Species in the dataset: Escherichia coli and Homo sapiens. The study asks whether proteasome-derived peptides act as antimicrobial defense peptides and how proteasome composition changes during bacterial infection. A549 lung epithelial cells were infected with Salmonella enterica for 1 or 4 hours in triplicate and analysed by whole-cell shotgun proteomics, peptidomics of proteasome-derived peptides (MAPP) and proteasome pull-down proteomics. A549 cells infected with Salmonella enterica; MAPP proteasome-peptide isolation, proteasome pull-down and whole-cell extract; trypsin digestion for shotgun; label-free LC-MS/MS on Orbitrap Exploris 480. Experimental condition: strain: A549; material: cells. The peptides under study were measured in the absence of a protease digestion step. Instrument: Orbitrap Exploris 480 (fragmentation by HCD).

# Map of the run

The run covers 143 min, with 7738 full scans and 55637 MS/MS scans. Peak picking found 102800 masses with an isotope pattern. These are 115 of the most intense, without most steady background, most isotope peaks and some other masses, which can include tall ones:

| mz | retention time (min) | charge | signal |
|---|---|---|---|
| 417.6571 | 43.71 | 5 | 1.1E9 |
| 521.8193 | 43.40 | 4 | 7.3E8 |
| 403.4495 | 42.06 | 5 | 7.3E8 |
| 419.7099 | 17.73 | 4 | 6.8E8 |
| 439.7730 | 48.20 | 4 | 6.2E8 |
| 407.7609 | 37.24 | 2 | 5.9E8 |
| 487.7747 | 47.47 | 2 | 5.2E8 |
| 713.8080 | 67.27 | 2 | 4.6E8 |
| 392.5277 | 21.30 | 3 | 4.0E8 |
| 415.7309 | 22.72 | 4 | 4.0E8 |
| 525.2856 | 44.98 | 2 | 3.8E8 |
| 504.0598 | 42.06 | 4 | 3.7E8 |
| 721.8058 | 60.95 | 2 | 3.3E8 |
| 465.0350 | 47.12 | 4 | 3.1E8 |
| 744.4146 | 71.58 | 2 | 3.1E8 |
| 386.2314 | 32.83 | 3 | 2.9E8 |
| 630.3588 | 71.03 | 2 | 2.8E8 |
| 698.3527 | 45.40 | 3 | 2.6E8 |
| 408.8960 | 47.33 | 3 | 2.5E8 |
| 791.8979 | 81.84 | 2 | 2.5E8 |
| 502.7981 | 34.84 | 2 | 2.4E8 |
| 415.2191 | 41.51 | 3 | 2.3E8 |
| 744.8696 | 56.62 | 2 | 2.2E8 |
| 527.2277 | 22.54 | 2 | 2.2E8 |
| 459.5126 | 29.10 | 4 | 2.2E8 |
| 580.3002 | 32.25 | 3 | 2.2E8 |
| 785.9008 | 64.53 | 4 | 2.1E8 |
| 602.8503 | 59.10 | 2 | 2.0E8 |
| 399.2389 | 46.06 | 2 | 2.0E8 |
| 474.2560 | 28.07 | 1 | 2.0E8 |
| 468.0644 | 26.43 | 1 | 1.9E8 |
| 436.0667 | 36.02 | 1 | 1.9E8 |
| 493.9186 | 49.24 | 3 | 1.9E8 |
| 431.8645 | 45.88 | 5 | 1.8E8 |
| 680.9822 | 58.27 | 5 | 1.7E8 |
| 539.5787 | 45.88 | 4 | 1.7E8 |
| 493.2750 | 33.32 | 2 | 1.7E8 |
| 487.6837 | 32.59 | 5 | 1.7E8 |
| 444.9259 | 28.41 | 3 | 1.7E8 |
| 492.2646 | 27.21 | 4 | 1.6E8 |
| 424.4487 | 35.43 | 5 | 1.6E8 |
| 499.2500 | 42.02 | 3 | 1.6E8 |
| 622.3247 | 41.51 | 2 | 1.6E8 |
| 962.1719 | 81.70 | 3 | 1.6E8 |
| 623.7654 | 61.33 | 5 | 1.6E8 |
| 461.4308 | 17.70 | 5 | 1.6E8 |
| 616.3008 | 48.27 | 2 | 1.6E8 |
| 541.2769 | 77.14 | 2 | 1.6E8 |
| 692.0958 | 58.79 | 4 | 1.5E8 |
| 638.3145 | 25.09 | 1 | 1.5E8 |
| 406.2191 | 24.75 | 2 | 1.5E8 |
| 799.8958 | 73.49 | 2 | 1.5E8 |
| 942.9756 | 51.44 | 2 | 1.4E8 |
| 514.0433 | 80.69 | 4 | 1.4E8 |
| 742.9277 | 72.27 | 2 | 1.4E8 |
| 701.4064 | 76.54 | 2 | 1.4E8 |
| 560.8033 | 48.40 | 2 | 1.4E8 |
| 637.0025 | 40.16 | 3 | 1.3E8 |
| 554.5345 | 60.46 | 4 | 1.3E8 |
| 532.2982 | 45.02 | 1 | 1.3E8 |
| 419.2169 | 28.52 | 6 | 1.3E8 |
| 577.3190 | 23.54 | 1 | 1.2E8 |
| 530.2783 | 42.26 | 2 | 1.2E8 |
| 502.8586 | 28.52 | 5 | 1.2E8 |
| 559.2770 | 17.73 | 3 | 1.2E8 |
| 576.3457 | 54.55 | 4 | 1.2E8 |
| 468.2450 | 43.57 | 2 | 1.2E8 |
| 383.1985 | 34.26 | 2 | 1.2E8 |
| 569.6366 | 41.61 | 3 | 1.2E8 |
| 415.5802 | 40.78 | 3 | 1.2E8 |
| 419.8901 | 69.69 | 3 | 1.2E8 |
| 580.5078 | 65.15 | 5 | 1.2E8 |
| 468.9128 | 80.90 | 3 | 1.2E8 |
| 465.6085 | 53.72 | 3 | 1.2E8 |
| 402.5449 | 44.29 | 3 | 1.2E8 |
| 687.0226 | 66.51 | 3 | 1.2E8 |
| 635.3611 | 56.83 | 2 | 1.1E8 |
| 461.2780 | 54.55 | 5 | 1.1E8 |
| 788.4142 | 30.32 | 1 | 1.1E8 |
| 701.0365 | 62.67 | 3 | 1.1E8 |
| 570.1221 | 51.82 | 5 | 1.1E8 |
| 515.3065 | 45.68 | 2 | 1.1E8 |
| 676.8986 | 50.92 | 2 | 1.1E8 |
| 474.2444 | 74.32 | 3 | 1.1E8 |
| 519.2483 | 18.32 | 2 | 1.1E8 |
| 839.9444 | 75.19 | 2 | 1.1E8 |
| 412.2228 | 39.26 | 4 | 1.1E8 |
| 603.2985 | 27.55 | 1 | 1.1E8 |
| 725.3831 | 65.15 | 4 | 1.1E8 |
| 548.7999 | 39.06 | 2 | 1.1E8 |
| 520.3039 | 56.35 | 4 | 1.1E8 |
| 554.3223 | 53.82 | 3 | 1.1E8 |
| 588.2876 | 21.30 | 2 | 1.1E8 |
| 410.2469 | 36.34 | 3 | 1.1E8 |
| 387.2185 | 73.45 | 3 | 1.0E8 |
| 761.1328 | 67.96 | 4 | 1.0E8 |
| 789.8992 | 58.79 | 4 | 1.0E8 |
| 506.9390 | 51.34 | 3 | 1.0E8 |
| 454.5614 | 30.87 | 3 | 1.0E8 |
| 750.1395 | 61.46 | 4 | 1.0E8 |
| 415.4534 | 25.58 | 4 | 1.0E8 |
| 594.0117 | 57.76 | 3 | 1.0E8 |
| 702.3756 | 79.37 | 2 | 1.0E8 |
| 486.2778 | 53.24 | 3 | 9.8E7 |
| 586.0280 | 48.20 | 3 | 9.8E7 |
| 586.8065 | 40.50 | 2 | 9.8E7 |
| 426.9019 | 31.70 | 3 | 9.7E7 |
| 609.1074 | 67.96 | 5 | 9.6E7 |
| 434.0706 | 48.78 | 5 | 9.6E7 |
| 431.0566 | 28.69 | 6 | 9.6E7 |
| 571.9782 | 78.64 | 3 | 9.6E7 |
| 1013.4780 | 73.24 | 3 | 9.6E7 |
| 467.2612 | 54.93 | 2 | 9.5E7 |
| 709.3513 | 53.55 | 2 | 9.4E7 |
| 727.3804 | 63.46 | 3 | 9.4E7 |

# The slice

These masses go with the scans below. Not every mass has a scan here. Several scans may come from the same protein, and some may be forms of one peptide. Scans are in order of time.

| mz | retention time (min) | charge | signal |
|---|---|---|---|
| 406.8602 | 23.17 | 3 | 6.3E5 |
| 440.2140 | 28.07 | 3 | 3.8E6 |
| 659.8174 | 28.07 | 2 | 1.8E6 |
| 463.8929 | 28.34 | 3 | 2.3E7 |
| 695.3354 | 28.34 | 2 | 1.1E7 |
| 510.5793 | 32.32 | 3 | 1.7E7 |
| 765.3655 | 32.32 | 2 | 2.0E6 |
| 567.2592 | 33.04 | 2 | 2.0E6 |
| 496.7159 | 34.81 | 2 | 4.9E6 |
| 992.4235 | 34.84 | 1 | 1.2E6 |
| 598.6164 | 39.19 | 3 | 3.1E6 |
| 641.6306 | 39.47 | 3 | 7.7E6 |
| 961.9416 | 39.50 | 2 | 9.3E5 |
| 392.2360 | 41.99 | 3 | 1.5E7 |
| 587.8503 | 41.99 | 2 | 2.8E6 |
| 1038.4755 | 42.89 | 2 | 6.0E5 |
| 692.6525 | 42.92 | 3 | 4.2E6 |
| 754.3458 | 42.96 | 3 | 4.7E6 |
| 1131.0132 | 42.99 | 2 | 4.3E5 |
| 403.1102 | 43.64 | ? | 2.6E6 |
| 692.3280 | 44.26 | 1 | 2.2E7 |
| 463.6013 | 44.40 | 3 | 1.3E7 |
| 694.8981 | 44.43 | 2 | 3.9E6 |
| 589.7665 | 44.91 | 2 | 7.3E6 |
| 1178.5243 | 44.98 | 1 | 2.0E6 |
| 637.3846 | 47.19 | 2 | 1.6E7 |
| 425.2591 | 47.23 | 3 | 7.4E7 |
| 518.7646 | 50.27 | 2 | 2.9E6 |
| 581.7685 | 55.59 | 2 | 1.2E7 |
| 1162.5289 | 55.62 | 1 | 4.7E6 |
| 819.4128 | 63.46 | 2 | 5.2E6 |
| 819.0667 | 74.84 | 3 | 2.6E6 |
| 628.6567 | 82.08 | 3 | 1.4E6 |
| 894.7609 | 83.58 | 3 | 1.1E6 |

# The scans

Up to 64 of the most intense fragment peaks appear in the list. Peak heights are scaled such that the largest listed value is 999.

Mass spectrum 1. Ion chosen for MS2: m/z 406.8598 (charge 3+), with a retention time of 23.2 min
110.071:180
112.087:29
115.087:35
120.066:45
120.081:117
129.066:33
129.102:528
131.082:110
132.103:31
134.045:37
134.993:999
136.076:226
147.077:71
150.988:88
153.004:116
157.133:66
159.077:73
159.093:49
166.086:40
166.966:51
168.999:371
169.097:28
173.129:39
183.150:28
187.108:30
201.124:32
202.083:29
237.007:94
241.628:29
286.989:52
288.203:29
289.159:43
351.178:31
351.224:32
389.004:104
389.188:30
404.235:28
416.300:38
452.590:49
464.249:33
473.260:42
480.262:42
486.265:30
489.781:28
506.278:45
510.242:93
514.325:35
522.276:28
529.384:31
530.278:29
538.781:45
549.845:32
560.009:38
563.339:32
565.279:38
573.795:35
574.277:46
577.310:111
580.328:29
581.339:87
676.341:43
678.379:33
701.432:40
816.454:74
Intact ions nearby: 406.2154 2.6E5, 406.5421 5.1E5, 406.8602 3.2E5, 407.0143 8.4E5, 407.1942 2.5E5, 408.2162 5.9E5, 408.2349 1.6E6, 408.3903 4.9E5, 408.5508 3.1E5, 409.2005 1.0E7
Explained peaks: 110.07 [immonium H]; 120.07 [y1]; 129.07 [b2]; 136.08 [immonium Y]; 159.09 [immonium W]; 574.28 [y10²⁺]; 676.34 [y6]
Best match: AGNNWAKGHYT (0.90)

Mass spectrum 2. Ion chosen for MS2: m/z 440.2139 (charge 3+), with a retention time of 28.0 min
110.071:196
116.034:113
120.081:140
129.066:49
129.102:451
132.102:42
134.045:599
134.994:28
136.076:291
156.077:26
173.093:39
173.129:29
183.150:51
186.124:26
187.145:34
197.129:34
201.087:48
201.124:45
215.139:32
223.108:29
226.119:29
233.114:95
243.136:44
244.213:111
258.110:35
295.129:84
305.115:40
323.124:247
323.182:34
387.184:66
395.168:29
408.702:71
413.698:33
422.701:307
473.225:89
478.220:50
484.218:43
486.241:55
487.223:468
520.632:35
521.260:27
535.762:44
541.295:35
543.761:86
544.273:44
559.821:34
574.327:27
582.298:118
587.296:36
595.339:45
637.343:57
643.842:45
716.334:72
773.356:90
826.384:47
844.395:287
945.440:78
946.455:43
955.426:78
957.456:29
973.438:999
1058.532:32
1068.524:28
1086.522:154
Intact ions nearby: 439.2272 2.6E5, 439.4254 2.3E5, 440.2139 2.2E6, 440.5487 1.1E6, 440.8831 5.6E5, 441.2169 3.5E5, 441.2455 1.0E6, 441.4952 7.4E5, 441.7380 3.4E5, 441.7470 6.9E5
Explained peaks: 110.07 [immonium H]; 116.03 [y1-H2O]; 129.07 [GA internal]; 134.05 [y1]; 136.08 [immonium Y]; 173.09 [AE-CO internal]; 186.12 [b2]; 201.09 [AE internal]; 215.14 [EL-CO internal]; 233.11 [y2]; 243.14 [EL internal]; 258.11 [EGA internal]; 323.18 [b3]; 387.18 [b7²⁺]; 413.70 [b8-H2O²⁺]; 422.70 [b8²⁺]; 478.22 [b9-H2O²⁺]; 486.24 [b4]; 487.22 [b9²⁺]; 543.76 [b10²⁺]; 587.30 [b5]; 716.33 [b6]; 773.36 [b7]; 826.38 [b8-H2O]; 844.40 [b8]; 945.44 [a9]; 955.43 [b9-H2O]; 973.44 [b9]; 1058.53 [a10]; 1068.52 [b10-H2O]; 1086.52 [b10]
Best match: KGHYTEGAELVD (0.99)

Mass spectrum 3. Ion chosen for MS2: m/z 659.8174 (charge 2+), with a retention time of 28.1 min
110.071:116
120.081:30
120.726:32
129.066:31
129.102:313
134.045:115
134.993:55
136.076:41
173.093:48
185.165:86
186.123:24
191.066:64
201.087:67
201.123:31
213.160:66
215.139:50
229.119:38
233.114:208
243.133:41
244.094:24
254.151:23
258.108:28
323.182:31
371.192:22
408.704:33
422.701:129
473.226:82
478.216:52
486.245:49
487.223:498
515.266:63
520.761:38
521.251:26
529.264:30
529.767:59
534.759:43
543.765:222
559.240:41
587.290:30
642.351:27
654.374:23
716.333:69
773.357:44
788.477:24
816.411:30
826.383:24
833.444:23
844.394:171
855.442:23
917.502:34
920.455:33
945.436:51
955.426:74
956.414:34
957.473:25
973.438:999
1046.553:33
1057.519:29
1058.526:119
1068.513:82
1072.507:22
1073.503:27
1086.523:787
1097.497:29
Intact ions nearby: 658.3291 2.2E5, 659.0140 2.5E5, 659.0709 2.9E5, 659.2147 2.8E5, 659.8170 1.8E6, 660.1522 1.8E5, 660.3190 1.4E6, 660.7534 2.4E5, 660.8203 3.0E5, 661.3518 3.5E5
The same neutral mass as scan 2, at another charge and at about the same time. The peaks in common include scan 2's b8, b8²⁺, b9, b9²⁺, b10, b10²⁺, y1 and y2.
Explained peaks: 110.07 [immonium H]; 129.07 [GA internal]; 134.05 [y1]; 136.08 [immonium Y]; 173.09 [AE-CO internal]; 185.17 [LV-CO internal]; 186.12 [b2]; 201.09 [AE internal]; 213.16 [LV internal]; 215.14 [EL-CO internal]; 233.11 [y2]; 243.13 [EL internal]; 258.11 [EGA internal]; 323.18 [b3]; 371.19 [GAEL internal]; 422.70 [b8²⁺]; 478.22 [b9-H2O²⁺]; 486.25 [b4]; 487.22 [b9²⁺]; 534.76 [b10-H2O²⁺]; 543.77 [b10²⁺]; 587.29 [b5]; 716.33 [b6]; 773.36 [b7]; 826.38 [b8-H2O]; 844.39 [b8]; 945.44 [a9]; 955.43 [b9-H2O]; 956.41 [b9-NH3]; 973.44 [b9]; 1058.53 [a10]; 1068.51 [b10-H2O]; 1086.52 [b10]
Best match: KGHYTEGAELVD (0.99)

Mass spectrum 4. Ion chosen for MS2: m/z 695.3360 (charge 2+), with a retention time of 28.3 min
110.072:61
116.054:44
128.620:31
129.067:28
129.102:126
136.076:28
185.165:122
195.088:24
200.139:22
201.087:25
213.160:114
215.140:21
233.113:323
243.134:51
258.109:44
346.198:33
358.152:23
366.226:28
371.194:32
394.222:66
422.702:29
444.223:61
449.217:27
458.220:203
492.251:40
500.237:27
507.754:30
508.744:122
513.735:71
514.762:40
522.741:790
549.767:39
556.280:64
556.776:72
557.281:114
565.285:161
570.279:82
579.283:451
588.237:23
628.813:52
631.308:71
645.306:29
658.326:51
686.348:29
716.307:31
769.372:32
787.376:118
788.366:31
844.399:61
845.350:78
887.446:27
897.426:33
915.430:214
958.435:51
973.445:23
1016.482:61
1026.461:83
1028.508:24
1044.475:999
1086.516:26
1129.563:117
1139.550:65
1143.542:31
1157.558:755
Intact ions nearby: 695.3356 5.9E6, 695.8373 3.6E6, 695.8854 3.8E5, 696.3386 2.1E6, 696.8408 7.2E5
Compared with scan 3, the neutral mass is about 71.04 Da heavier. Recurring here: that scan's y2. Moved by the same mass: that scan's b3 to 394.22 (b4 here), b4 to 557.28 (b5 here), b5 to 658.33 (b6 here), b6 to 787.38 (b7 here), b7 to 844.40 (b8 here).
Explained peaks: 110.07 [immonium H]; 129.07 [GA internal]; 136.08 [immonium Y]; 185.17 [LV-CO internal]; 195.09 [GH internal]; 200.14 [b2]; 201.09 [AE internal]; 213.16 [LV internal]; 215.14 [EL-CO internal]; 233.11 [y2]; 243.13 [EL internal]; 258.11 [EGA internal]; 346.20 [y3]; 358.15 [GHY internal]; 366.23 [a4]; 371.19 [GAEL internal]; 394.22 [b4]; 422.70 [b8²⁺]; 449.22 [b9-H2O²⁺]; 458.22 [b9²⁺]; 513.74 [b10-H2O²⁺]; 522.74 [b10²⁺]; 557.28 [b5]; 570.28 [b11-H2O²⁺]; 579.28 [b11²⁺]; 628.81 [b12²⁺]; 658.33 [b6]; 769.37 [b7-H2O]; 787.38 [b7]; 844.40 [b8]; 897.43 [b9-H2O]; 915.43 [b9]; 1016.48 [a10]; 1026.46 [b10-H2O]; 1044.48 [b10]; 1129.56 [a11]; 1139.55 [b11-H2O]; 1157.56 [b11]
Best match: AKGHYTEGAELVD (0.98)

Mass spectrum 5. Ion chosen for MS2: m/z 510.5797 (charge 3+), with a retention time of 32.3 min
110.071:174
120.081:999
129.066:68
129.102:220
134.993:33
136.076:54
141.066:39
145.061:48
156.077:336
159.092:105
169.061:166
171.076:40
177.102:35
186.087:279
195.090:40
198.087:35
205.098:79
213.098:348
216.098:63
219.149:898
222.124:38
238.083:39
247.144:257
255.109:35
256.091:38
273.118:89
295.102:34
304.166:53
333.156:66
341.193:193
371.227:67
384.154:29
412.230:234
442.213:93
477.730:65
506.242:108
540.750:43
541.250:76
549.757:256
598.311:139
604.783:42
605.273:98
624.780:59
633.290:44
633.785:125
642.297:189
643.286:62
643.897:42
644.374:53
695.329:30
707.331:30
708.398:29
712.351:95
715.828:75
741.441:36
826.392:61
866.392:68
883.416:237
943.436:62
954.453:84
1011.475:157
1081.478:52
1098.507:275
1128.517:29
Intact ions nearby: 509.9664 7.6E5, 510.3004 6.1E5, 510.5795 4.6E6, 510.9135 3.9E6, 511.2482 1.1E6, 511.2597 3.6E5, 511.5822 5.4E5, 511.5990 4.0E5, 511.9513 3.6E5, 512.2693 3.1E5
Explained peaks: 110.07 [immonium H]; 120.08 [immonium F]; 129.07 [GA internal]; 145.06 [SG internal]; 156.08 [y1]; 159.09 [immonium W]; 177.10 [FG-CO internal]; 186.09 [GQ internal]; 195.09 [y2-H2O]; 198.09 [QS-H2O internal]; 205.10 [FG internal]; 213.10 [y2]; 216.10 [QS internal]; 219.15 [a2]; 247.14 [b2]; 255.11 [GQS-H2O internal]; 273.12 [GQS internal]; 304.17 [b3]; 333.16 [FGQ internal]; 341.19 [y3]; 412.23 [y4]; 442.21 [y8²⁺]; 477.73 [y9²⁺]; 506.24 [y10²⁺]; 540.75 [y11-H2O²⁺]; 541.25 [y11-NH3²⁺]; 549.76 [y11²⁺]; 598.31 [y5]; 604.78 [y12-H2O²⁺]; 605.27 [y12-NH3²⁺]; 633.29 [y13-H2O²⁺]; 633.79 [y13-NH3²⁺]; 642.30 [y13²⁺]; 695.33 [y6-NH3]; 712.35 [y6]; 715.83 [y14²⁺]; 826.39 [y7]; 866.39 [y8-NH3]; 883.42 [y8]; 954.45 [y9]; 1011.48 [y10]; 1081.48 [y11-NH3]; 1098.51 [y11]
Best match: VFGQSGAGNNWAKGH (0.99)

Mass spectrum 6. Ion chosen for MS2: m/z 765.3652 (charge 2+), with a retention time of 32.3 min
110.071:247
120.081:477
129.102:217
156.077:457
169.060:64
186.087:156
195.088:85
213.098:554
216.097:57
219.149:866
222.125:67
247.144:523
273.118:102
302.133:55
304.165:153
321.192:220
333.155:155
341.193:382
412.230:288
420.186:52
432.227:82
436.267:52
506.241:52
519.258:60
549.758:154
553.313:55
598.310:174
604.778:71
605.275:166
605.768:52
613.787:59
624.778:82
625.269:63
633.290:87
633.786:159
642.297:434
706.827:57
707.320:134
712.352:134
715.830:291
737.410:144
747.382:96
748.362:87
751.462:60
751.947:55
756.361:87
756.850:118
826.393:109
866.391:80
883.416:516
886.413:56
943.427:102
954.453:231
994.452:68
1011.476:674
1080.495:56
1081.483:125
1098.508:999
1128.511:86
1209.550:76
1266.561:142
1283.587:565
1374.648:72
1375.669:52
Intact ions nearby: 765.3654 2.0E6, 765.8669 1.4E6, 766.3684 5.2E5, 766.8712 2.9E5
Same neutral mass as scan 5, at another charge and at about the same time. Shared peaks include scan 5's y8, y9, y10, y10²⁺, y11, y11²⁺, y13²⁺ and y14²⁺.
Explained peaks: 110.07 [immonium H]; 120.08 [immonium F]; 156.08 [y1]; 186.09 [GQ internal]; 195.09 [y2-H2O]; 213.10 [y2]; 216.10 [QS internal]; 219.15 [a2]; 247.14 [b2]; 273.12 [GQS internal]; 304.17 [b3]; 333.16 [FGQ internal]; 341.19 [y3]; 412.23 [y4]; 420.19 [FGQS internal]; 432.23 [b4]; 506.24 [y10²⁺]; 519.26 [b5]; 549.76 [y11²⁺]; 598.31 [y5]; 604.78 [y12-H2O²⁺]; 605.28 [y12-NH3²⁺]; 613.79 [y12²⁺]; 633.29 [y13-H2O²⁺]; 633.79 [y13-NH3²⁺]; 642.30 [y13²⁺]; 706.83 [y14-H2O²⁺]; 707.32 [y14-NH3²⁺]; 712.35 [y6]; 715.83 [y14²⁺]; 756.36 [prec-H2O²⁺]; 756.85 [prec-NH3²⁺]; 826.39 [y7]; 866.39 [y8-NH3]; 883.42 [y8]; 954.45 [y9]; 994.45 [y10-NH3]; 1011.48 [y10]; 1080.50 [y11-H2O]; 1081.48 [y11-NH3]; 1098.51 [y11]; 1209.55 [y12-NH3]; 1266.56 [y13-NH3]; 1283.59 [y13]; 1374.65 [b14]
Best match: VFGQSGAGNNWAKGH (0.99)

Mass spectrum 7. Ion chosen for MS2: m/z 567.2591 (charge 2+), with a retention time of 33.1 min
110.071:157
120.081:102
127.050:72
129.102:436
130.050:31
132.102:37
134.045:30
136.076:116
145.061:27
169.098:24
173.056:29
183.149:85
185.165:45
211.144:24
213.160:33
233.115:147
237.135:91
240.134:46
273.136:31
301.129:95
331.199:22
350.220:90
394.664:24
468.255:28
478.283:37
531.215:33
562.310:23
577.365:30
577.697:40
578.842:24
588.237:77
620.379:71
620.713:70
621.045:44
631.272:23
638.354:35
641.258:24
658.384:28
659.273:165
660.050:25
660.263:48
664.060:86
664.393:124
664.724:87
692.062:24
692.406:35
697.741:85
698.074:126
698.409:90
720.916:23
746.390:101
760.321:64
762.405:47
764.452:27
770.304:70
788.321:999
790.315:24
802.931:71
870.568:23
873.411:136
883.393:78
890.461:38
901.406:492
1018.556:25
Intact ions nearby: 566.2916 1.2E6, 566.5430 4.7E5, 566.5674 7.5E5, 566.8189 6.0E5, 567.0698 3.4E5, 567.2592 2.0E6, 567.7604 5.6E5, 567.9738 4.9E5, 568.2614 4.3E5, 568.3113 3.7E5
Against scan 2, this peptide measures about 185.12 Da lighter. The peaks in common include scan 2's y1 and y2. Shifted by that mass: that scan's b4 to 301.13 (b2 here), b6 to 531.22 (b4 here), b7 to 588.24 (b5 here), b8 to 659.27 (b6 here), b9 to 788.32 (b7 here).
Explained peaks: 110.07 [immonium H]; 134.05 [y1]; 136.08 [immonium Y]; 185.17 [LV-CO internal]; 213.16 [LV internal]; 233.12 [y2]; 273.14 [a2]; 301.13 [b2]; 394.66 [b7²⁺]; 531.22 [b4]; 588.24 [b5]; 659.27 [b6]; 760.32 [a7]; 770.30 [b7-H2O]; 788.32 [b7]; 873.41 [a8]; 883.39 [b8-H2O]; 901.41 [b8]
Best match: HYTEGAELVD (0.99)

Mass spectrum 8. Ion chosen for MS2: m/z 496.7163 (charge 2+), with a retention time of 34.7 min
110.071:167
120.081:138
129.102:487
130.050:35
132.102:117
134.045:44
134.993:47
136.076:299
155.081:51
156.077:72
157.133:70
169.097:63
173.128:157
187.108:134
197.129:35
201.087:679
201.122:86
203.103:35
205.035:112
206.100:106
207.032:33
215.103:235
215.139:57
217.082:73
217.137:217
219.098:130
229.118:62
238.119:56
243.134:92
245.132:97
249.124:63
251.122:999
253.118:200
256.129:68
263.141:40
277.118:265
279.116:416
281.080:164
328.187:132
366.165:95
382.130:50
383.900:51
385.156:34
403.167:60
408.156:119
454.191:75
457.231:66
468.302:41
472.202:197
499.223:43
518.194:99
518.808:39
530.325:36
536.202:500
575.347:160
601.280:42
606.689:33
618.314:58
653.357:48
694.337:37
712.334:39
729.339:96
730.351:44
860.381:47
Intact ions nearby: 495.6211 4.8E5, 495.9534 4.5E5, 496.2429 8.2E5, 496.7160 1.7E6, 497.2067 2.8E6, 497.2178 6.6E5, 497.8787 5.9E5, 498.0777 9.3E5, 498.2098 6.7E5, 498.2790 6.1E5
Explained peaks: 134.05 [y1]; 187.11 [a2]; 215.10 [b2]; 217.08 [y2-CH4SO]; 281.08 [y2]; 328.19 [b3]; 382.13 [y3]; 457.23 [b4]; 472.20 [y5-CH4SO]; 518.19 [y5-H2O]; 536.20 [y5]; 694.34 [b7-H2O]
Best match: VDLEPGTM(ox)D (0.99)

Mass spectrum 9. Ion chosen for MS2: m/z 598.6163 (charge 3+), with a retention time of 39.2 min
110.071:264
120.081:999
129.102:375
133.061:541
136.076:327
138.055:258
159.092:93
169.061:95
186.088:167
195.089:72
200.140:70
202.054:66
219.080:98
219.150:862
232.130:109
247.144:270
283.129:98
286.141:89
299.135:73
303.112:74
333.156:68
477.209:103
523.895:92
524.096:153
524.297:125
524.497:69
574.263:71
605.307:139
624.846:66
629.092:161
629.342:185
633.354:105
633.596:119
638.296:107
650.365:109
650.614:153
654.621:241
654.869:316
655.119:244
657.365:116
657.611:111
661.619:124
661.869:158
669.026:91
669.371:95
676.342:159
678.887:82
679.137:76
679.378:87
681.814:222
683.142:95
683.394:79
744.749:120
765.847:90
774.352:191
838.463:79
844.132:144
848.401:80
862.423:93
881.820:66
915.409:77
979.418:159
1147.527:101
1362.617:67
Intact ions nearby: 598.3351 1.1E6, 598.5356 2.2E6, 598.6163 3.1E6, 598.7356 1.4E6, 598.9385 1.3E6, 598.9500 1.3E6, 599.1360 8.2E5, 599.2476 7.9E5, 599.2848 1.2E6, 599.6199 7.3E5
Compared with scan 5, the neutral mass is about 264.11 Da heavier. Shared peaks include that scan's b2. Shifted by that mass: scan 5's y2 to 477.21 (y4 here), y3 to 605.31 (y5 here), y4 to 676.34 (y6 here), y5 to 862.42 (y7 here), y8 to 1147.53 (y10 here).
Explained peaks: 110.07 [immonium H]; 120.08 [immonium F]; 136.08 [immonium Y]; 159.09 [immonium W]; 186.09 [GQ internal]; 195.09 [GH internal]; 200.14 [AK internal]; 219.15 [a2]; 247.14 [b2]; 283.13 [y2]; 333.16 [FGQ internal]; 477.21 [y4]; 574.26 [y10²⁺]; 605.31 [y5]; 638.30 [y12²⁺]; 676.34 [y6]; 681.81 [y13²⁺]; 765.85 [y15-NH3²⁺]; 774.35 [y15²⁺]; 862.42 [y7]; 1147.53 [y10]; 1362.62 [y13]
Best match: VFGQSGAGNNWAKGHYT (0.99)

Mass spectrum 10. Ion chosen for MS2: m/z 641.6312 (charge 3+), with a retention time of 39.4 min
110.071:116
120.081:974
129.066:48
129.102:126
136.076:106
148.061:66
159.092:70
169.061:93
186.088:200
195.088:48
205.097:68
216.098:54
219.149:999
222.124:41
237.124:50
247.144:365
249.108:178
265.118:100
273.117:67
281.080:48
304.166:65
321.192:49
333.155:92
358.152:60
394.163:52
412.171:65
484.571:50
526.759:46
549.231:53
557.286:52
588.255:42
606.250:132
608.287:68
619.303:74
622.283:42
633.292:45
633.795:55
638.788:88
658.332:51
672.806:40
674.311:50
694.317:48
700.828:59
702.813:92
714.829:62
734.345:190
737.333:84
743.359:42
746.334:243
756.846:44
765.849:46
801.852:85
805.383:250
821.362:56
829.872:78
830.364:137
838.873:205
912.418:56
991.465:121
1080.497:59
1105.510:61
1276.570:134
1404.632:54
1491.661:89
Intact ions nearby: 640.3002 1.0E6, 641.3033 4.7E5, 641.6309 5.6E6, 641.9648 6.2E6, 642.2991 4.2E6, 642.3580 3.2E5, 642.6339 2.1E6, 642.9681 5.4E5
Against scan 9, this peptide measures about 129.04 Da heavier. Recurring here: scan 9's b2. Moved by the same mass: scan 9's y2 to 412.17 (y3 here), y4 to 606.25 (y5 here), y5 to 734.35 (y6 here), y6 to 805.38 (y7 here), y7 to 991.47 (y8 here).
Explained peaks: 110.07 [immonium H]; 120.08 [immonium F]; 129.07 [GA internal]; 136.08 [immonium Y]; 148.06 [y1]; 159.09 [immonium W]; 186.09 [GQ internal]; 195.09 [GH internal]; 205.10 [FG internal]; 216.10 [QS internal]; 219.15 [a2]; 237.12 [YT-CO internal]; 247.14 [b2]; 249.11 [y2]; 265.12 [YT internal]; 273.12 [GQS internal]; 304.17 [b3]; 333.16 [FGQ internal]; 358.15 [GHY internal]; 394.16 [y3-H2O]; 412.17 [y3]; 549.23 [y4]; 606.25 [y5]; 638.79 [y11²⁺]; 674.31 [y12²⁺]; 702.81 [y13²⁺]; 734.35 [y6]; 737.33 [y14-H2O²⁺]; 746.33 [y14²⁺]; 801.85 [y15-NH3²⁺]; 805.38 [y7]; 829.87 [y16-H2O²⁺]; 830.36 [y16-NH3²⁺]; 838.87 [y16²⁺]; 912.42 [y17²⁺]; 991.47 [y8]; 1105.51 [y9]; 1276.57 [y11]; 1404.63 [y13]; 1491.66 [y14]
Best match: VFGQSGAGNNWAKGHYTE (0.99)

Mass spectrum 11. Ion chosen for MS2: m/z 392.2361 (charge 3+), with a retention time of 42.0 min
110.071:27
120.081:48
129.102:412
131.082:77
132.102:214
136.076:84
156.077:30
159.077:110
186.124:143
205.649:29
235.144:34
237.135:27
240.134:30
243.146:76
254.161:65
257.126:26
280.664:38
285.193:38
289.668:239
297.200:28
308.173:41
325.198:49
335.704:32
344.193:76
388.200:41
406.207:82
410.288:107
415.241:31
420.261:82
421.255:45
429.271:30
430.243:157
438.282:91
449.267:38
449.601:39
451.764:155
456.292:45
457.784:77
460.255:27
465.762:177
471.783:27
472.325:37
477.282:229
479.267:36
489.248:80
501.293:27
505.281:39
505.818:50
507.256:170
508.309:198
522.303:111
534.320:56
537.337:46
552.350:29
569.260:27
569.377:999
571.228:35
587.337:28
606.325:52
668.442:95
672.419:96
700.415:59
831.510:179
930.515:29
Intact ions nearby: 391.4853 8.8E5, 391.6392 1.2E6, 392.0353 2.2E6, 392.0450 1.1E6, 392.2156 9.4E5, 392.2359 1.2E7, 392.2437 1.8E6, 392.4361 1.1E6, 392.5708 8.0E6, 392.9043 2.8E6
Explained peaks: 131.08 [a2]; 132.10 [y1]; 136.08 [immonium Y]; 159.08 [b2]; 186.12 [GK internal]; 243.15 [GGK internal]; 254.16 [PR internal]; 285.19 [y5²⁺]; 325.20 [PRA internal]; 344.19 [b4]; 406.21 [GGKY internal]; 430.24 [b8²⁺]; 438.28 [PRAI internal]; 465.76 [b9²⁺]; 472.33 [y4]; 489.25 [b5-H2O]; 507.26 [b5]; 522.30 [b10²⁺]; 552.35 [y5-NH3]; 569.38 [y5]; 606.33 [b6]; 668.44 [y6]; 831.51 [y7]; 930.52 [b9]
Best match: TGGKYVPRAIL (0.99)

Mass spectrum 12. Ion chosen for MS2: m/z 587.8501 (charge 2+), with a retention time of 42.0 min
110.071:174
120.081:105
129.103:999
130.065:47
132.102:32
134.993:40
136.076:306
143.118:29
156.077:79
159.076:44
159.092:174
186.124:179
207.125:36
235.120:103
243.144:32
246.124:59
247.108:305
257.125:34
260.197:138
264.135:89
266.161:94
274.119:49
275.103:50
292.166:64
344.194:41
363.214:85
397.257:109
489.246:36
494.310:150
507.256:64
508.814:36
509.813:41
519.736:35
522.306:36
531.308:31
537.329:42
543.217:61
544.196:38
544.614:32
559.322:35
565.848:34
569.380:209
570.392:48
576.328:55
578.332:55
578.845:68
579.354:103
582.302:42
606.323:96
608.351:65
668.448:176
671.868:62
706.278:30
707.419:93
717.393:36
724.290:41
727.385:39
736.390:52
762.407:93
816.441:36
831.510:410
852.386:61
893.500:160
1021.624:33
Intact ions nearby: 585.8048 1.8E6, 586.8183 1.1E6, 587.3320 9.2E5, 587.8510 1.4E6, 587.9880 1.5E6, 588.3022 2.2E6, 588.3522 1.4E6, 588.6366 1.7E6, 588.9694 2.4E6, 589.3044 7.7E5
The same neutral mass as scan 11, at another charge and at about the same time. The peaks in common include scan 11's b4, b5, b6, b10²⁺, y1, y5, y6 and y7.
Explained peaks: 132.10 [y1]; 136.08 [immonium Y]; 159.08 [b2]; 243.14 [GGK internal]; 344.19 [b4]; 489.25 [b5-H2O]; 507.26 [b5]; 508.81 [y9²⁺]; 522.31 [b10²⁺]; 537.33 [y10²⁺]; 569.38 [y5]; 578.33 [a6]; 578.85 [prec-H2O²⁺]; 606.32 [b6]; 668.45 [y6]; 831.51 [y7]
Best match: TGGKYVPRAIL (0.99)

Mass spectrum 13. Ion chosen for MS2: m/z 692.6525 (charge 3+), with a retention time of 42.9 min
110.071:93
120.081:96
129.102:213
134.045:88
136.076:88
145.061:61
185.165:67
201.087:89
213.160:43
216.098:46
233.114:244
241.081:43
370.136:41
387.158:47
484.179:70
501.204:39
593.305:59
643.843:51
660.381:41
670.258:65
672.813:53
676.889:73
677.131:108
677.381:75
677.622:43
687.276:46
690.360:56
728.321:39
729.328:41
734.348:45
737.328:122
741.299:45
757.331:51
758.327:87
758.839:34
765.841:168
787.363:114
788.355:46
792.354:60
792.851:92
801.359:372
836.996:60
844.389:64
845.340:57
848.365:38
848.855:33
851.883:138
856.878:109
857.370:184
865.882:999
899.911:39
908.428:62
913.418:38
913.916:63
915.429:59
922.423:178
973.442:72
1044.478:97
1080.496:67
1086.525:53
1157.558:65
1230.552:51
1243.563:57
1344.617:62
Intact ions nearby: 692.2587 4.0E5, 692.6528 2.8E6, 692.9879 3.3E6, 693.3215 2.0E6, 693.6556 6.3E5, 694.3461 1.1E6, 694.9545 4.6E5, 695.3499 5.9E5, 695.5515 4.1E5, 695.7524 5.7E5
Relative to scan 4, this peptide measures about 686.28 Da heavier. The peaks in common include that scan's y2. Shifted by that mass, divided by the ion's charge: scan 4's b4 to 1080.50 (b11 here), b5 to 1243.56 (b12 here), b6 to 1344.62 (b13 here), b8²⁺ to 765.84 (b15²⁺ here), b9²⁺ to 801.36 (b16²⁺ here).
Explained peaks: 110.07 [immonium H]; 134.05 [y1]; 136.08 [immonium Y]; 145.06 [b2]; 185.17 [LV-CO internal]; 201.09 [AE internal]; 213.16 [LV internal]; 216.10 [b3]; 233.11 [y2]; 370.14 [b5-NH3]; 484.18 [b6-NH3]; 501.20 [b6]; 670.26 [b7-NH3]; 672.81 [b13²⁺]; 728.32 [b14-H2O²⁺]; 737.33 [b14²⁺]; 741.30 [b8-NH3]; 757.33 [b15-NH3²⁺]; 758.33 [b8]; 765.84 [b15²⁺]; 792.35 [b16-H2O²⁺]; 792.85 [b16-NH3²⁺]; 801.36 [b16²⁺]; 856.88 [b17-H2O²⁺]; 857.37 [b17-NH3²⁺]; 865.88 [b17²⁺]; 913.42 [b18-H2O²⁺]; 913.92 [b18-NH3²⁺]; 922.42 [b18²⁺]; 1080.50 [b11]; 1243.56 [b12]; 1344.62 [b13]
Best match: SGAGNNWAKGHYTEGAELVD (0.99)

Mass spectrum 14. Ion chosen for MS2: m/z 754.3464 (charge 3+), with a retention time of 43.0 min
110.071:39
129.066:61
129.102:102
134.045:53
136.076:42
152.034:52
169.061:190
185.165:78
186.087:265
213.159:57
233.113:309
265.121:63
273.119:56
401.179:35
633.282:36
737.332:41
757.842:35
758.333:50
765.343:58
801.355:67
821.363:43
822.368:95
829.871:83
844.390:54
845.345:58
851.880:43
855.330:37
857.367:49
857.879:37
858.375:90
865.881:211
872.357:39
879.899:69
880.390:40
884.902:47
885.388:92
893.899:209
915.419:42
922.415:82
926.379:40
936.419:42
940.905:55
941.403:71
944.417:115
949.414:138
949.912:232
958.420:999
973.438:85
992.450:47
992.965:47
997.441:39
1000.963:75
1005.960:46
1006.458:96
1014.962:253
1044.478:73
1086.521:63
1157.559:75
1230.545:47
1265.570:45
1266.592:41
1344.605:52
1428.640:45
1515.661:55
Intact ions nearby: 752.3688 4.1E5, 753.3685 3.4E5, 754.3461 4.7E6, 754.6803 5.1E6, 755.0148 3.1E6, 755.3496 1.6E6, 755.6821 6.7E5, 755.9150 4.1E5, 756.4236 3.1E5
Against scan 13, this peptide measures about 185.08 Da heavier. Recurring here: scan 13's y1 and y2. Shifted by that mass, divided by the ion's charge: that scan's b3 to 401.18 (b5 here), b11 to 1265.57 (b13 here), b12 to 1428.64 (b14 here), b13²⁺ to 765.34 (b15²⁺ here), b14²⁺ to 829.87 (b16²⁺ here).
Explained peaks: 110.07 [immonium H]; 129.07 [GA internal]; 134.05 [y1]; 136.08 [immonium Y]; 169.06 [b2-NH3]; 185.17 [LV-CO internal]; 186.09 [b2]; 213.16 [LV internal]; 233.11 [y2]; 273.12 [b3]; 401.18 [b5]; 633.28 [b13²⁺]; 765.34 [b15²⁺]; 821.36 [b16-NH3²⁺]; 829.87 [b16²⁺]; 855.33 [b9-NH3]; 858.38 [b17²⁺]; 872.36 [b9]; 884.90 [b18-H2O²⁺]; 885.39 [b18-NH3²⁺]; 893.90 [b18²⁺]; 922.42 [y17-NH3²⁺]; 926.38 [b10-NH3]; 949.41 [b19-H2O²⁺]; 949.91 [b19-NH3²⁺]; 958.42 [b19²⁺]; 1005.96 [b20-H2O²⁺]; 1006.46 [b20-NH3²⁺]; 1014.96 [b20²⁺]; 1265.57 [b13]; 1428.64 [b14]
Best match: GQSGAGNNWAKGHYTEGAELVD (0.99)

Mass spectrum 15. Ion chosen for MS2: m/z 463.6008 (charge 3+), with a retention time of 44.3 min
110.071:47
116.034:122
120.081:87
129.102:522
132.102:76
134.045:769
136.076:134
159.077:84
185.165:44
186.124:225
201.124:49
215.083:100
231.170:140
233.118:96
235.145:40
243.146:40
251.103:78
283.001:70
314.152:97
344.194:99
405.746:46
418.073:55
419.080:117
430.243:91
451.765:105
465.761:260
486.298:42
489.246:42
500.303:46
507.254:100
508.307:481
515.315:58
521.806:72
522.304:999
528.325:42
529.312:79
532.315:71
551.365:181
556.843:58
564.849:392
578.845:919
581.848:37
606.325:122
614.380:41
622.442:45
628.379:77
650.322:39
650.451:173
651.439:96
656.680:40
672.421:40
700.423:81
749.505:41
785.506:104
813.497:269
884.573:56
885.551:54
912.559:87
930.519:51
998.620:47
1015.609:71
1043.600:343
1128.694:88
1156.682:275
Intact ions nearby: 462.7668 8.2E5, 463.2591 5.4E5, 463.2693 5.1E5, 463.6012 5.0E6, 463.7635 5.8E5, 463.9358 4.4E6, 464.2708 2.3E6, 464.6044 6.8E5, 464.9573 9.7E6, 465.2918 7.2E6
Compared with scan 11, this peptide measures about 214.09 Da heavier. Shared peaks include that scan's b2, b4, b5, b6, b8²⁺, b9, b9²⁺ and b10²⁺.
Explained peaks: 116.03 [y1-H2O]; 134.05 [y1]; 136.08 [immonium Y]; 159.08 [b2]; 186.12 [GK internal]; 243.15 [GGK internal]; 344.19 [b4]; 430.24 [b8²⁺]; 465.76 [b9²⁺]; 489.25 [b5-H2O]; 507.25 [b5]; 522.30 [b10²⁺]; 551.37 [PRAIL internal]; 578.85 [b11²⁺]; 606.33 [b6]; 628.38 [b12²⁺]; 930.52 [b9]; 1015.61 [a10]; 1043.60 [b10]; 1128.69 [a11]; 1156.68 [b11]
Best match: TGGKYVPRAILVD (0.99)

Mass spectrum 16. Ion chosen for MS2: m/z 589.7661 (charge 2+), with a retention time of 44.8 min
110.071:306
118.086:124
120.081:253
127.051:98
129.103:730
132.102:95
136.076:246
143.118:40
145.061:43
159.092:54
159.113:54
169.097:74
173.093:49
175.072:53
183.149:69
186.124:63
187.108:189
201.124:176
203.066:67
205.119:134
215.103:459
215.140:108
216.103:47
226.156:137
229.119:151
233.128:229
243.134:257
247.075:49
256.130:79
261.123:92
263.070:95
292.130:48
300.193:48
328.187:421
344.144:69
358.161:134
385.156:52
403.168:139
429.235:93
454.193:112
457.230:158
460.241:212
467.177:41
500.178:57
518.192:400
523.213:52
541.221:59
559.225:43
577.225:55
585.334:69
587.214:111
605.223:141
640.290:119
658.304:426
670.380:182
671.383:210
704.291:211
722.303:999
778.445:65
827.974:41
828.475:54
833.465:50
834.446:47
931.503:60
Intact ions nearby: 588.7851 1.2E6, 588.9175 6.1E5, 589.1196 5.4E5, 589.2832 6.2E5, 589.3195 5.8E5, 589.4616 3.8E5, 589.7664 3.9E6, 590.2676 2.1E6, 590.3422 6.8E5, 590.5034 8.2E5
Relative to scan 8, the neutral mass is about 186.10 Da heavier. The peaks in common include scan 8's b2, b3 and b4. Moved by the same mass: that scan's y2 to 467.18 (y4 here), y5 to 722.30 (y7 here).
Explained peaks: 118.09 [y1]; 187.11 [a2]; 205.12 [y2]; 215.10 [b2]; 256.13 [PGT internal]; 300.19 [a3]; 328.19 [b3]; 358.16 [DLE internal]; 403.17 [PGTM(ox) internal]; 429.24 [a4]; 457.23 [b4]; 467.18 [y4]; 518.19 [PGTM(ox)D internal]; 605.22 [PGTM(ox)DS internal]; 658.30 [y7-CH4SO]; 704.29 [y7-H2O]; 722.30 [y7]
Best match: VDLEPGTM(ox)DSV (0.99)

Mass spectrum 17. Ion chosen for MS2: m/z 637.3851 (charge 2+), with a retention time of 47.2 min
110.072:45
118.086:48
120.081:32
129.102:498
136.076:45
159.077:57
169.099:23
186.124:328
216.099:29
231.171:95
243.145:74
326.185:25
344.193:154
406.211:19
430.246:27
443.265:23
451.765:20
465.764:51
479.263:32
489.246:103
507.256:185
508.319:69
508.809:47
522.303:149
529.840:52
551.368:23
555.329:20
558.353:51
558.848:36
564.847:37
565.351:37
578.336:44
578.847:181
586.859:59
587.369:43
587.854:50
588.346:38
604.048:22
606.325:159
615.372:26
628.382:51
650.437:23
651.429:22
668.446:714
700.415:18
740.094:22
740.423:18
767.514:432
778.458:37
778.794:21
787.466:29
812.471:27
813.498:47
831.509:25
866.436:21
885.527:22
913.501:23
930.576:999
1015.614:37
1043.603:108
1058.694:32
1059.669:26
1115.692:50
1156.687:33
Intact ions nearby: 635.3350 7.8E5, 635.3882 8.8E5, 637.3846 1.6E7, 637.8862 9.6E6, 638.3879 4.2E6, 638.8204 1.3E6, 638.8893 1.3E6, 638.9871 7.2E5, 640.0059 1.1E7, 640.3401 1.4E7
Relative to scan 11, this peptide measures about 99.07 Da heavier. Shared peaks include scan 11's b2, b4, b5, b6, b8²⁺, b9²⁺ and b10²⁺. Shifted by that mass: scan 11's y1 to 231.17 (y2 here), y5 to 668.45 (y6 here), y6 to 767.51 (y7 here), y7 to 930.58 (y8 here).
Explained peaks: 118.09 [y1]; 136.08 [immonium Y]; 159.08 [b2]; 186.12 [GK internal]; 216.10 [b3]; 231.17 [y2]; 243.15 [GGK internal]; 326.19 [b4-H2O]; 344.19 [b4]; 406.21 [GGKY internal]; 430.25 [b8²⁺]; 465.76 [b9²⁺]; 479.26 [a5]; 489.25 [b5-H2O]; 507.26 [b5]; 522.30 [b10²⁺]; 529.84 [y9²⁺]; 551.37 [PRAIL internal]; 558.35 [y10²⁺]; 578.85 [b11²⁺]; 586.86 [y11²⁺]; 606.33 [b6]; 628.38 [prec-H2O²⁺]; 668.45 [y6]; 767.51 [y7]; 913.50 [b9-NH3]; 930.58 [y8]; 1043.60 [b10]; 1115.69 [y10]; 1156.69 [b11]
Best match: TGGKYVPRAILV (0.99)

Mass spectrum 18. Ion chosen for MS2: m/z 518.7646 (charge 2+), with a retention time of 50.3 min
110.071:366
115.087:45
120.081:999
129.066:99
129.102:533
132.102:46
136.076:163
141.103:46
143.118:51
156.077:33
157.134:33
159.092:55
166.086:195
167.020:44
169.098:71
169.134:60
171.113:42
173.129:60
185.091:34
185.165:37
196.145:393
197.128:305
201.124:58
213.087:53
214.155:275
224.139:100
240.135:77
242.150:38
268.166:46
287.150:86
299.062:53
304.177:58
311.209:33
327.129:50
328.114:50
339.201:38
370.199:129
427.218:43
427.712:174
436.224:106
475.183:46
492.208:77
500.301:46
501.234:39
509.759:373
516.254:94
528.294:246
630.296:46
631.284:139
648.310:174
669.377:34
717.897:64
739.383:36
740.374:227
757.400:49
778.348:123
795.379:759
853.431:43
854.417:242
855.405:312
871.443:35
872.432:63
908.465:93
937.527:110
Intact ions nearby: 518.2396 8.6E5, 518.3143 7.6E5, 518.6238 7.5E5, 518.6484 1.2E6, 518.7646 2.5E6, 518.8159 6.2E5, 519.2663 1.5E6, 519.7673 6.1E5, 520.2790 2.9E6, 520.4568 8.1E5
Explained peaks: 120.08 [immonium F]; 166.09 [y1]; 185.09 [PD-CO internal]; 213.09 [PD internal]; 214.16 [a2]; 224.14 [b2-H2O]; 242.15 [b2]; 304.18 [FR internal]; 327.13 [PDN internal]; 370.20 [b6-H2O²⁺]; 427.22 [b7-H2O²⁺]; 427.71 [b7-NH3²⁺]; 436.22 [b7²⁺]; 475.18 [y4-NH3]; 492.21 [y4]; 509.76 [prec-H2O²⁺]; 516.25 [FRPD internal]; 528.29 [b4-NH3]; 630.30 [y5-H2O]; 631.28 [y5-NH3]; 648.31 [y5]; 739.38 [b6-H2O]; 740.37 [b6-NH3]; 757.40 [b6]; 778.35 [y6-NH3]; 795.38 [y6]; 853.43 [b7-H2O]; 854.42 [b7-NH3]; 871.44 [b7]; 908.47 [y7]
Best match: QIFRPDNF (0.50); alternatively QLFRPDNF (0.50)
The I/L forms fit the peaks equally well.

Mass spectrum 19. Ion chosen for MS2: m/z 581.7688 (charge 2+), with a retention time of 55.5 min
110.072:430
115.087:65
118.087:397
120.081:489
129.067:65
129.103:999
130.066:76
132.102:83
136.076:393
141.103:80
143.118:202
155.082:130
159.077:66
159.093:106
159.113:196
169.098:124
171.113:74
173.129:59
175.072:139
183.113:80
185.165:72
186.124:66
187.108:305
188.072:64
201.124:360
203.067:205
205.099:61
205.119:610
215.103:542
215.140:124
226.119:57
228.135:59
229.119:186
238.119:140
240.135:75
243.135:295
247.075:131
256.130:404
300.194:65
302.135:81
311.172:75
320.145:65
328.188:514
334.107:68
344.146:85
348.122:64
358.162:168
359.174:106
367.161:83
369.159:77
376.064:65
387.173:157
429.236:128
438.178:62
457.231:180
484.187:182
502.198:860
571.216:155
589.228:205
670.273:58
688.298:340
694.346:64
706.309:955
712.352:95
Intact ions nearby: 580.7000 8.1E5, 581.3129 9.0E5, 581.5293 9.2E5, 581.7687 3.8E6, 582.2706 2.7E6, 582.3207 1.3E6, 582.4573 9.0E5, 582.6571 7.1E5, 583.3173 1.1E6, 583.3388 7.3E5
Compared with scan 16, the neutral mass is about 15.99 Da lighter. Shared peaks include that scan's b2, b3, b4, y1 and y2. Moved by the same mass: scan 16's y7 to 706.31.
Explained peaks: 118.09 [y1]; 187.11 [a2]; 205.12 [y2]; 215.10 [b2]; 238.12 [PGT-H2O internal]; 256.13 [PGT internal]; 300.19 [a3]; 302.14 [y3-H2O]; 320.15 [y3]; 328.19 [b3]; 334.11 [MDS internal]; 348.12 [TMD internal]; 358.16 [DLE internal]; 387.17 [PGTM internal]; 429.24 [a4]; 457.23 [b4]; 502.20 [PGTMD internal]; 589.23 [PGTMDS internal]; 688.30 [y7-H2O]; 694.35 [b7-H2O]; 706.31 [y7]; 712.35 [b7]
Best match: VDLEPGTMDSV (0.99)

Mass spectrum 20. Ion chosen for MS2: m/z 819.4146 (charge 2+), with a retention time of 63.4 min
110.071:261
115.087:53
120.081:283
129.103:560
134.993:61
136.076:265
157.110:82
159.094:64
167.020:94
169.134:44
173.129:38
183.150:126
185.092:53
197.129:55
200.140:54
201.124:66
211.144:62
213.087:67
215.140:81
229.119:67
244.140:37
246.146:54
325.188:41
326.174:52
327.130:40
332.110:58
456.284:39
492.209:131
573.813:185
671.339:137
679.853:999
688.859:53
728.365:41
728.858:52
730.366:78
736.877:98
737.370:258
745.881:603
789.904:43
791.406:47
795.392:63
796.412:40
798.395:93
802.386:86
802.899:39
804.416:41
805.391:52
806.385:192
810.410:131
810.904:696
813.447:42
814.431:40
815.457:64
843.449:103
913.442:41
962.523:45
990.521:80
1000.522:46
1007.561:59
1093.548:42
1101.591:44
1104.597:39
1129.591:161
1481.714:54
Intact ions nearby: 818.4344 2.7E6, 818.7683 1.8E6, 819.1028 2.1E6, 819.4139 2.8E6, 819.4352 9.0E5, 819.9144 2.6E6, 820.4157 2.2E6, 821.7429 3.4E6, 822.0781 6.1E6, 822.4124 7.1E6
Explained peaks: 120.08 [immonium F]; 185.09 [PD-CO internal]; 213.09 [PD internal]; 244.14 [b2]; 327.13 [PDN internal]; 492.21 [y4]; 573.81 [b10²⁺]; 671.34 [b12-NH3²⁺]; 679.85 [b12²⁺]; 728.37 [b13-NH3²⁺]; 730.37 [b7]; 736.88 [b13²⁺]; 795.39 [y6]; 810.41 [prec-H2O²⁺]; 810.90 [prec-NH3²⁺]; 815.46 [a8]; 843.45 [b8]; 962.52 [a9]; 990.52 [b9]; 1093.55 [y9]; 1129.59 [b10-NH3]; 1481.71 [y13]
Best match: RSGPFGQIFRPDNF (0.50); alternatively RSGPFGQLFRPDNF (0.50)
The I/L forms fit the peaks equally well.

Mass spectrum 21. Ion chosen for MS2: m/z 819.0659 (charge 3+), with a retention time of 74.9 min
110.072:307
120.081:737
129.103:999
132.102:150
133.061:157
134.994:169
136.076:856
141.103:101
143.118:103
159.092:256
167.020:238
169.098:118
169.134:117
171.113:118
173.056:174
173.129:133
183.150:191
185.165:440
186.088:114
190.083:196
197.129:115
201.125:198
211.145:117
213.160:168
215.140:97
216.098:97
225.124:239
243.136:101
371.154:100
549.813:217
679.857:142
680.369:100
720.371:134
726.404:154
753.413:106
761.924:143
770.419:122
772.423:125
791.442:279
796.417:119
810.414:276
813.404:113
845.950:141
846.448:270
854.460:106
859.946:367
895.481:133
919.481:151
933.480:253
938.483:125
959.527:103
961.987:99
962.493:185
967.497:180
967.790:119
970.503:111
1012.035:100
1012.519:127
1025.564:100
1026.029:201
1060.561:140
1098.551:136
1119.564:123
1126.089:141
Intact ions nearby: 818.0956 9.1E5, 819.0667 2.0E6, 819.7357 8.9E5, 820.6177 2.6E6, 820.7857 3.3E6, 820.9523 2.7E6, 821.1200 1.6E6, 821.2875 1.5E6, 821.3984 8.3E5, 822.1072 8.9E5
Explained peaks: 120.08 [immonium F]; 133.06 [y1]; 173.06 [y2-NH3]; 186.09 [GAG internal]; 190.08 [y2]; 216.10 [SGA internal]; 679.86 [b12²⁺]; 810.41 [b14²⁺]; 813.40 [prec-NH3³⁺]; 859.95 [b15²⁺]; 933.48 [b16²⁺]; 961.99 [b17²⁺]; 962.49 [b17²⁺ 13C]; 1026.03 [b18²⁺]
Best match: RSGPFGQIFRPDNFVFGQSGAGN (0.90)

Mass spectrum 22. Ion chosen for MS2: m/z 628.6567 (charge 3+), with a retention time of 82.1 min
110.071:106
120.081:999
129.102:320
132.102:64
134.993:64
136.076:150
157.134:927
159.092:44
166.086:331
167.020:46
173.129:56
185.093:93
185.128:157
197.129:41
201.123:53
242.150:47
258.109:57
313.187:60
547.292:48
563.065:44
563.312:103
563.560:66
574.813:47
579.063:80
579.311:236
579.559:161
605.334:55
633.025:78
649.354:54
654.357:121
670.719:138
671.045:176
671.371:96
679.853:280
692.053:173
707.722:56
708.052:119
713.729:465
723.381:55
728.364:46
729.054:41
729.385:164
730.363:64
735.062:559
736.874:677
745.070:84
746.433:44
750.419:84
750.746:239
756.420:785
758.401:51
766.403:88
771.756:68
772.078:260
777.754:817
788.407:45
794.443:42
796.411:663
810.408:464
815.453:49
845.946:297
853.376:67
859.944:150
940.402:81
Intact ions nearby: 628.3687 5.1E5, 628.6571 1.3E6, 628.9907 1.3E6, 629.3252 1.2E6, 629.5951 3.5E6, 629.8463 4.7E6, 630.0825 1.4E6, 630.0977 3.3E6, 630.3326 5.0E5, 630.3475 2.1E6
Against scan 21, the neutral mass is about 571.23 Da lighter. Recurring here: scan 21's b12²⁺, b14²⁺ and b15²⁺.
Explained peaks: 120.08 [immonium F]; 166.09 [y1]; 679.85 [b12²⁺]; 728.36 [b13-NH3²⁺]; 730.36 [b7]; 736.87 [b13²⁺]; 810.41 [b14²⁺]; 859.94 [b15²⁺]
Best match: RSGPFGQIFRPDNFVF (0.90)

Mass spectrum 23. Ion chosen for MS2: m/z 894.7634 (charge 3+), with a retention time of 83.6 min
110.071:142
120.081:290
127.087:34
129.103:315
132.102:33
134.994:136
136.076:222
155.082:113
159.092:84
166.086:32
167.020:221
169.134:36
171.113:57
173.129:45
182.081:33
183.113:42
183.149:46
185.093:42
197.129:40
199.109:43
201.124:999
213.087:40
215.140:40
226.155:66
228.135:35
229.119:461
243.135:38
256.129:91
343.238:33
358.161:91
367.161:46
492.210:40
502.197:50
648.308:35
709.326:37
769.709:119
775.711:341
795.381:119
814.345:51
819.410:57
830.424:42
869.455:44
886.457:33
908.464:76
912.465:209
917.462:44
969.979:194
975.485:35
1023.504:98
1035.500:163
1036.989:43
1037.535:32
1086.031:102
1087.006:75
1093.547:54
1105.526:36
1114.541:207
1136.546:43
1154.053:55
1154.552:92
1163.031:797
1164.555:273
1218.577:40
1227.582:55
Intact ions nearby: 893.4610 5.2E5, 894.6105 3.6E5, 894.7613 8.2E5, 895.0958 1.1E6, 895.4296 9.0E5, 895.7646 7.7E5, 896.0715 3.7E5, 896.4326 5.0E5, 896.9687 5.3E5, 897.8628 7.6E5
Explained peaks: 120.08 [immonium F]; 127.09 [PG-CO internal]; 155.08 [PG internal]; 166.09 [y1]; 185.09 [PD-CO internal]; 201.12 [a2]; 213.09 [PD internal]; 215.14 [LE-CO internal]; 229.12 [b2]; 243.14 [LE internal]; 256.13 [PGT internal]; 358.16 [b3]; 492.21 [y4]; 502.20 [PGTMD internal]; 648.31 [y5]; 775.71 [y21³⁺]; 795.38 [y6]; 819.41 [y14²⁺]; 908.46 [y7]; 912.47 [y16²⁺]; 969.98 [y17²⁺]; 1035.50 [y18²⁺]; 1086.03 [y19²⁺]; 1093.55 [y9]; 1105.53 [y20-H2O²⁺]; 1114.54 [y20²⁺]; 1154.05 [y21-H2O²⁺]; 1154.55 [y21-NH3²⁺]; 1218.58 [y22-H2O²⁺]; 1227.58 [y22²⁺]
Best match: DLEPGTMDSVRSGPFGQIFRPDNF (0.45); alternatively DLEPGTMDSVRSGPFGQLFRPDNF (0.45)
The I/L forms fit the peaks equally well.

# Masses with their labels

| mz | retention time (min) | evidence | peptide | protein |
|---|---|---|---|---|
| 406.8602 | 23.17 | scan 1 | AGNNWAKGHYT | TUBB (or a close relative) |
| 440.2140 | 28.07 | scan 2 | KGHYTEGAELVD | TUBB (or a close relative) |
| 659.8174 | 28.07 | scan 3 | KGHYTEGAELVD | TUBB (or a close relative) |
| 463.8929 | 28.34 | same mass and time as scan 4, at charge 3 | AKGHYTEGAELVD | TUBB (or a close relative) |
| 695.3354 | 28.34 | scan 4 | AKGHYTEGAELVD | TUBB (or a close relative) |
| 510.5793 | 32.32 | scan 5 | VFGQSGAGNNWAKGH | TUBB (or a close relative) |
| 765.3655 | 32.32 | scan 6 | VFGQSGAGNNWAKGH | TUBB (or a close relative) |
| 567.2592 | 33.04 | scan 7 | HYTEGAELVD | TUBB (or a close relative) |
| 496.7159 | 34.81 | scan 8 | VDLEPGTM(ox)D | TUBB (or a close relative) |
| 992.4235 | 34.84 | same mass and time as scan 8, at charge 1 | VDLEPGTM(ox)D | TUBB (or a close relative) |
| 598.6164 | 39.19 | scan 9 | VFGQSGAGNNWAKGHYT | TUBB (or a close relative) |
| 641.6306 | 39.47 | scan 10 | VFGQSGAGNNWAKGHYTE | TUBB (or a close relative) |
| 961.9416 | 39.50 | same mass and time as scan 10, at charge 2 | VFGQSGAGNNWAKGHYTE | TUBB (or a close relative) |
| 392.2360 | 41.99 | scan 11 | TGGKYVPRAIL | TUBB |
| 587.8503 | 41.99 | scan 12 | TGGKYVPRAIL | TUBB |
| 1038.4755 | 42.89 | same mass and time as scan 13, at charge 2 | SGAGNNWAKGHYTEGAELVD | TUBB (or a close relative) |
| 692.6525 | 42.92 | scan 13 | SGAGNNWAKGHYTEGAELVD | TUBB (or a close relative) |
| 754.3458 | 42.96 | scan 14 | GQSGAGNNWAKGHYTEGAELVD | TUBB (or a close relative) |
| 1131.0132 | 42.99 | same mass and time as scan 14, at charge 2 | GQSGAGNNWAKGHYTEGAELVD | TUBB (or a close relative) |
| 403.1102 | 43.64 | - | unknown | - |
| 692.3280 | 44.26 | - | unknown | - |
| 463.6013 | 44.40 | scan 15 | TGGKYVPRAILVD | TUBB |
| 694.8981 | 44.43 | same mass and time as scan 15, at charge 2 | TGGKYVPRAILVD | TUBB |
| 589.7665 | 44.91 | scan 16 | VDLEPGTM(ox)DSV | TUBB (or a close relative) |
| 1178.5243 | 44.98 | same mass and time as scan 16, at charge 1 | VDLEPGTM(ox)DSV | TUBB (or a close relative) |
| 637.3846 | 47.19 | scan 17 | TGGKYVPRAILV | TUBB |
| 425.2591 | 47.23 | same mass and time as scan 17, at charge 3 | TGGKYVPRAILV | TUBB |
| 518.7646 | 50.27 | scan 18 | QIFRPDNF (I or L uncertain) | TUBB (or a close relative) |
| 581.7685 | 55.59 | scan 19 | VDLEPGTMDSV | TUBB (or a close relative) |
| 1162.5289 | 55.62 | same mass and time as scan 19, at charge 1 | VDLEPGTMDSV | TUBB (or a close relative) |
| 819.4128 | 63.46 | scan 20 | RSGPFGQIFRPDNF (I or L uncertain) | TUBB (or a close relative) |
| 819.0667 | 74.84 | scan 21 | RSGPFGQIFRPDNFVFGQSGAGN | TUBB (or a close relative) |
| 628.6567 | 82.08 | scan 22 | RSGPFGQIFRPDNFVF | TUBB (or a close relative) |
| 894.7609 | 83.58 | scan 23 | DLEPGTMDSVRSGPFGQIFRPDNF (I or L uncertain) | TUBB (or a close relative) |

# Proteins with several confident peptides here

- Scans 1, 2, 3, 4, 5, 6, 7, 8, 9, 10, 11, 12, 13, 14, 15, 16, 17, 18, 19, 20, 21, 22 and 23: 19 peptides of Tubulin beta chain (TUBB, P07437). These scans cover residues 55-114 of its 444 residues. 16 of the peptides could also come from a close relative.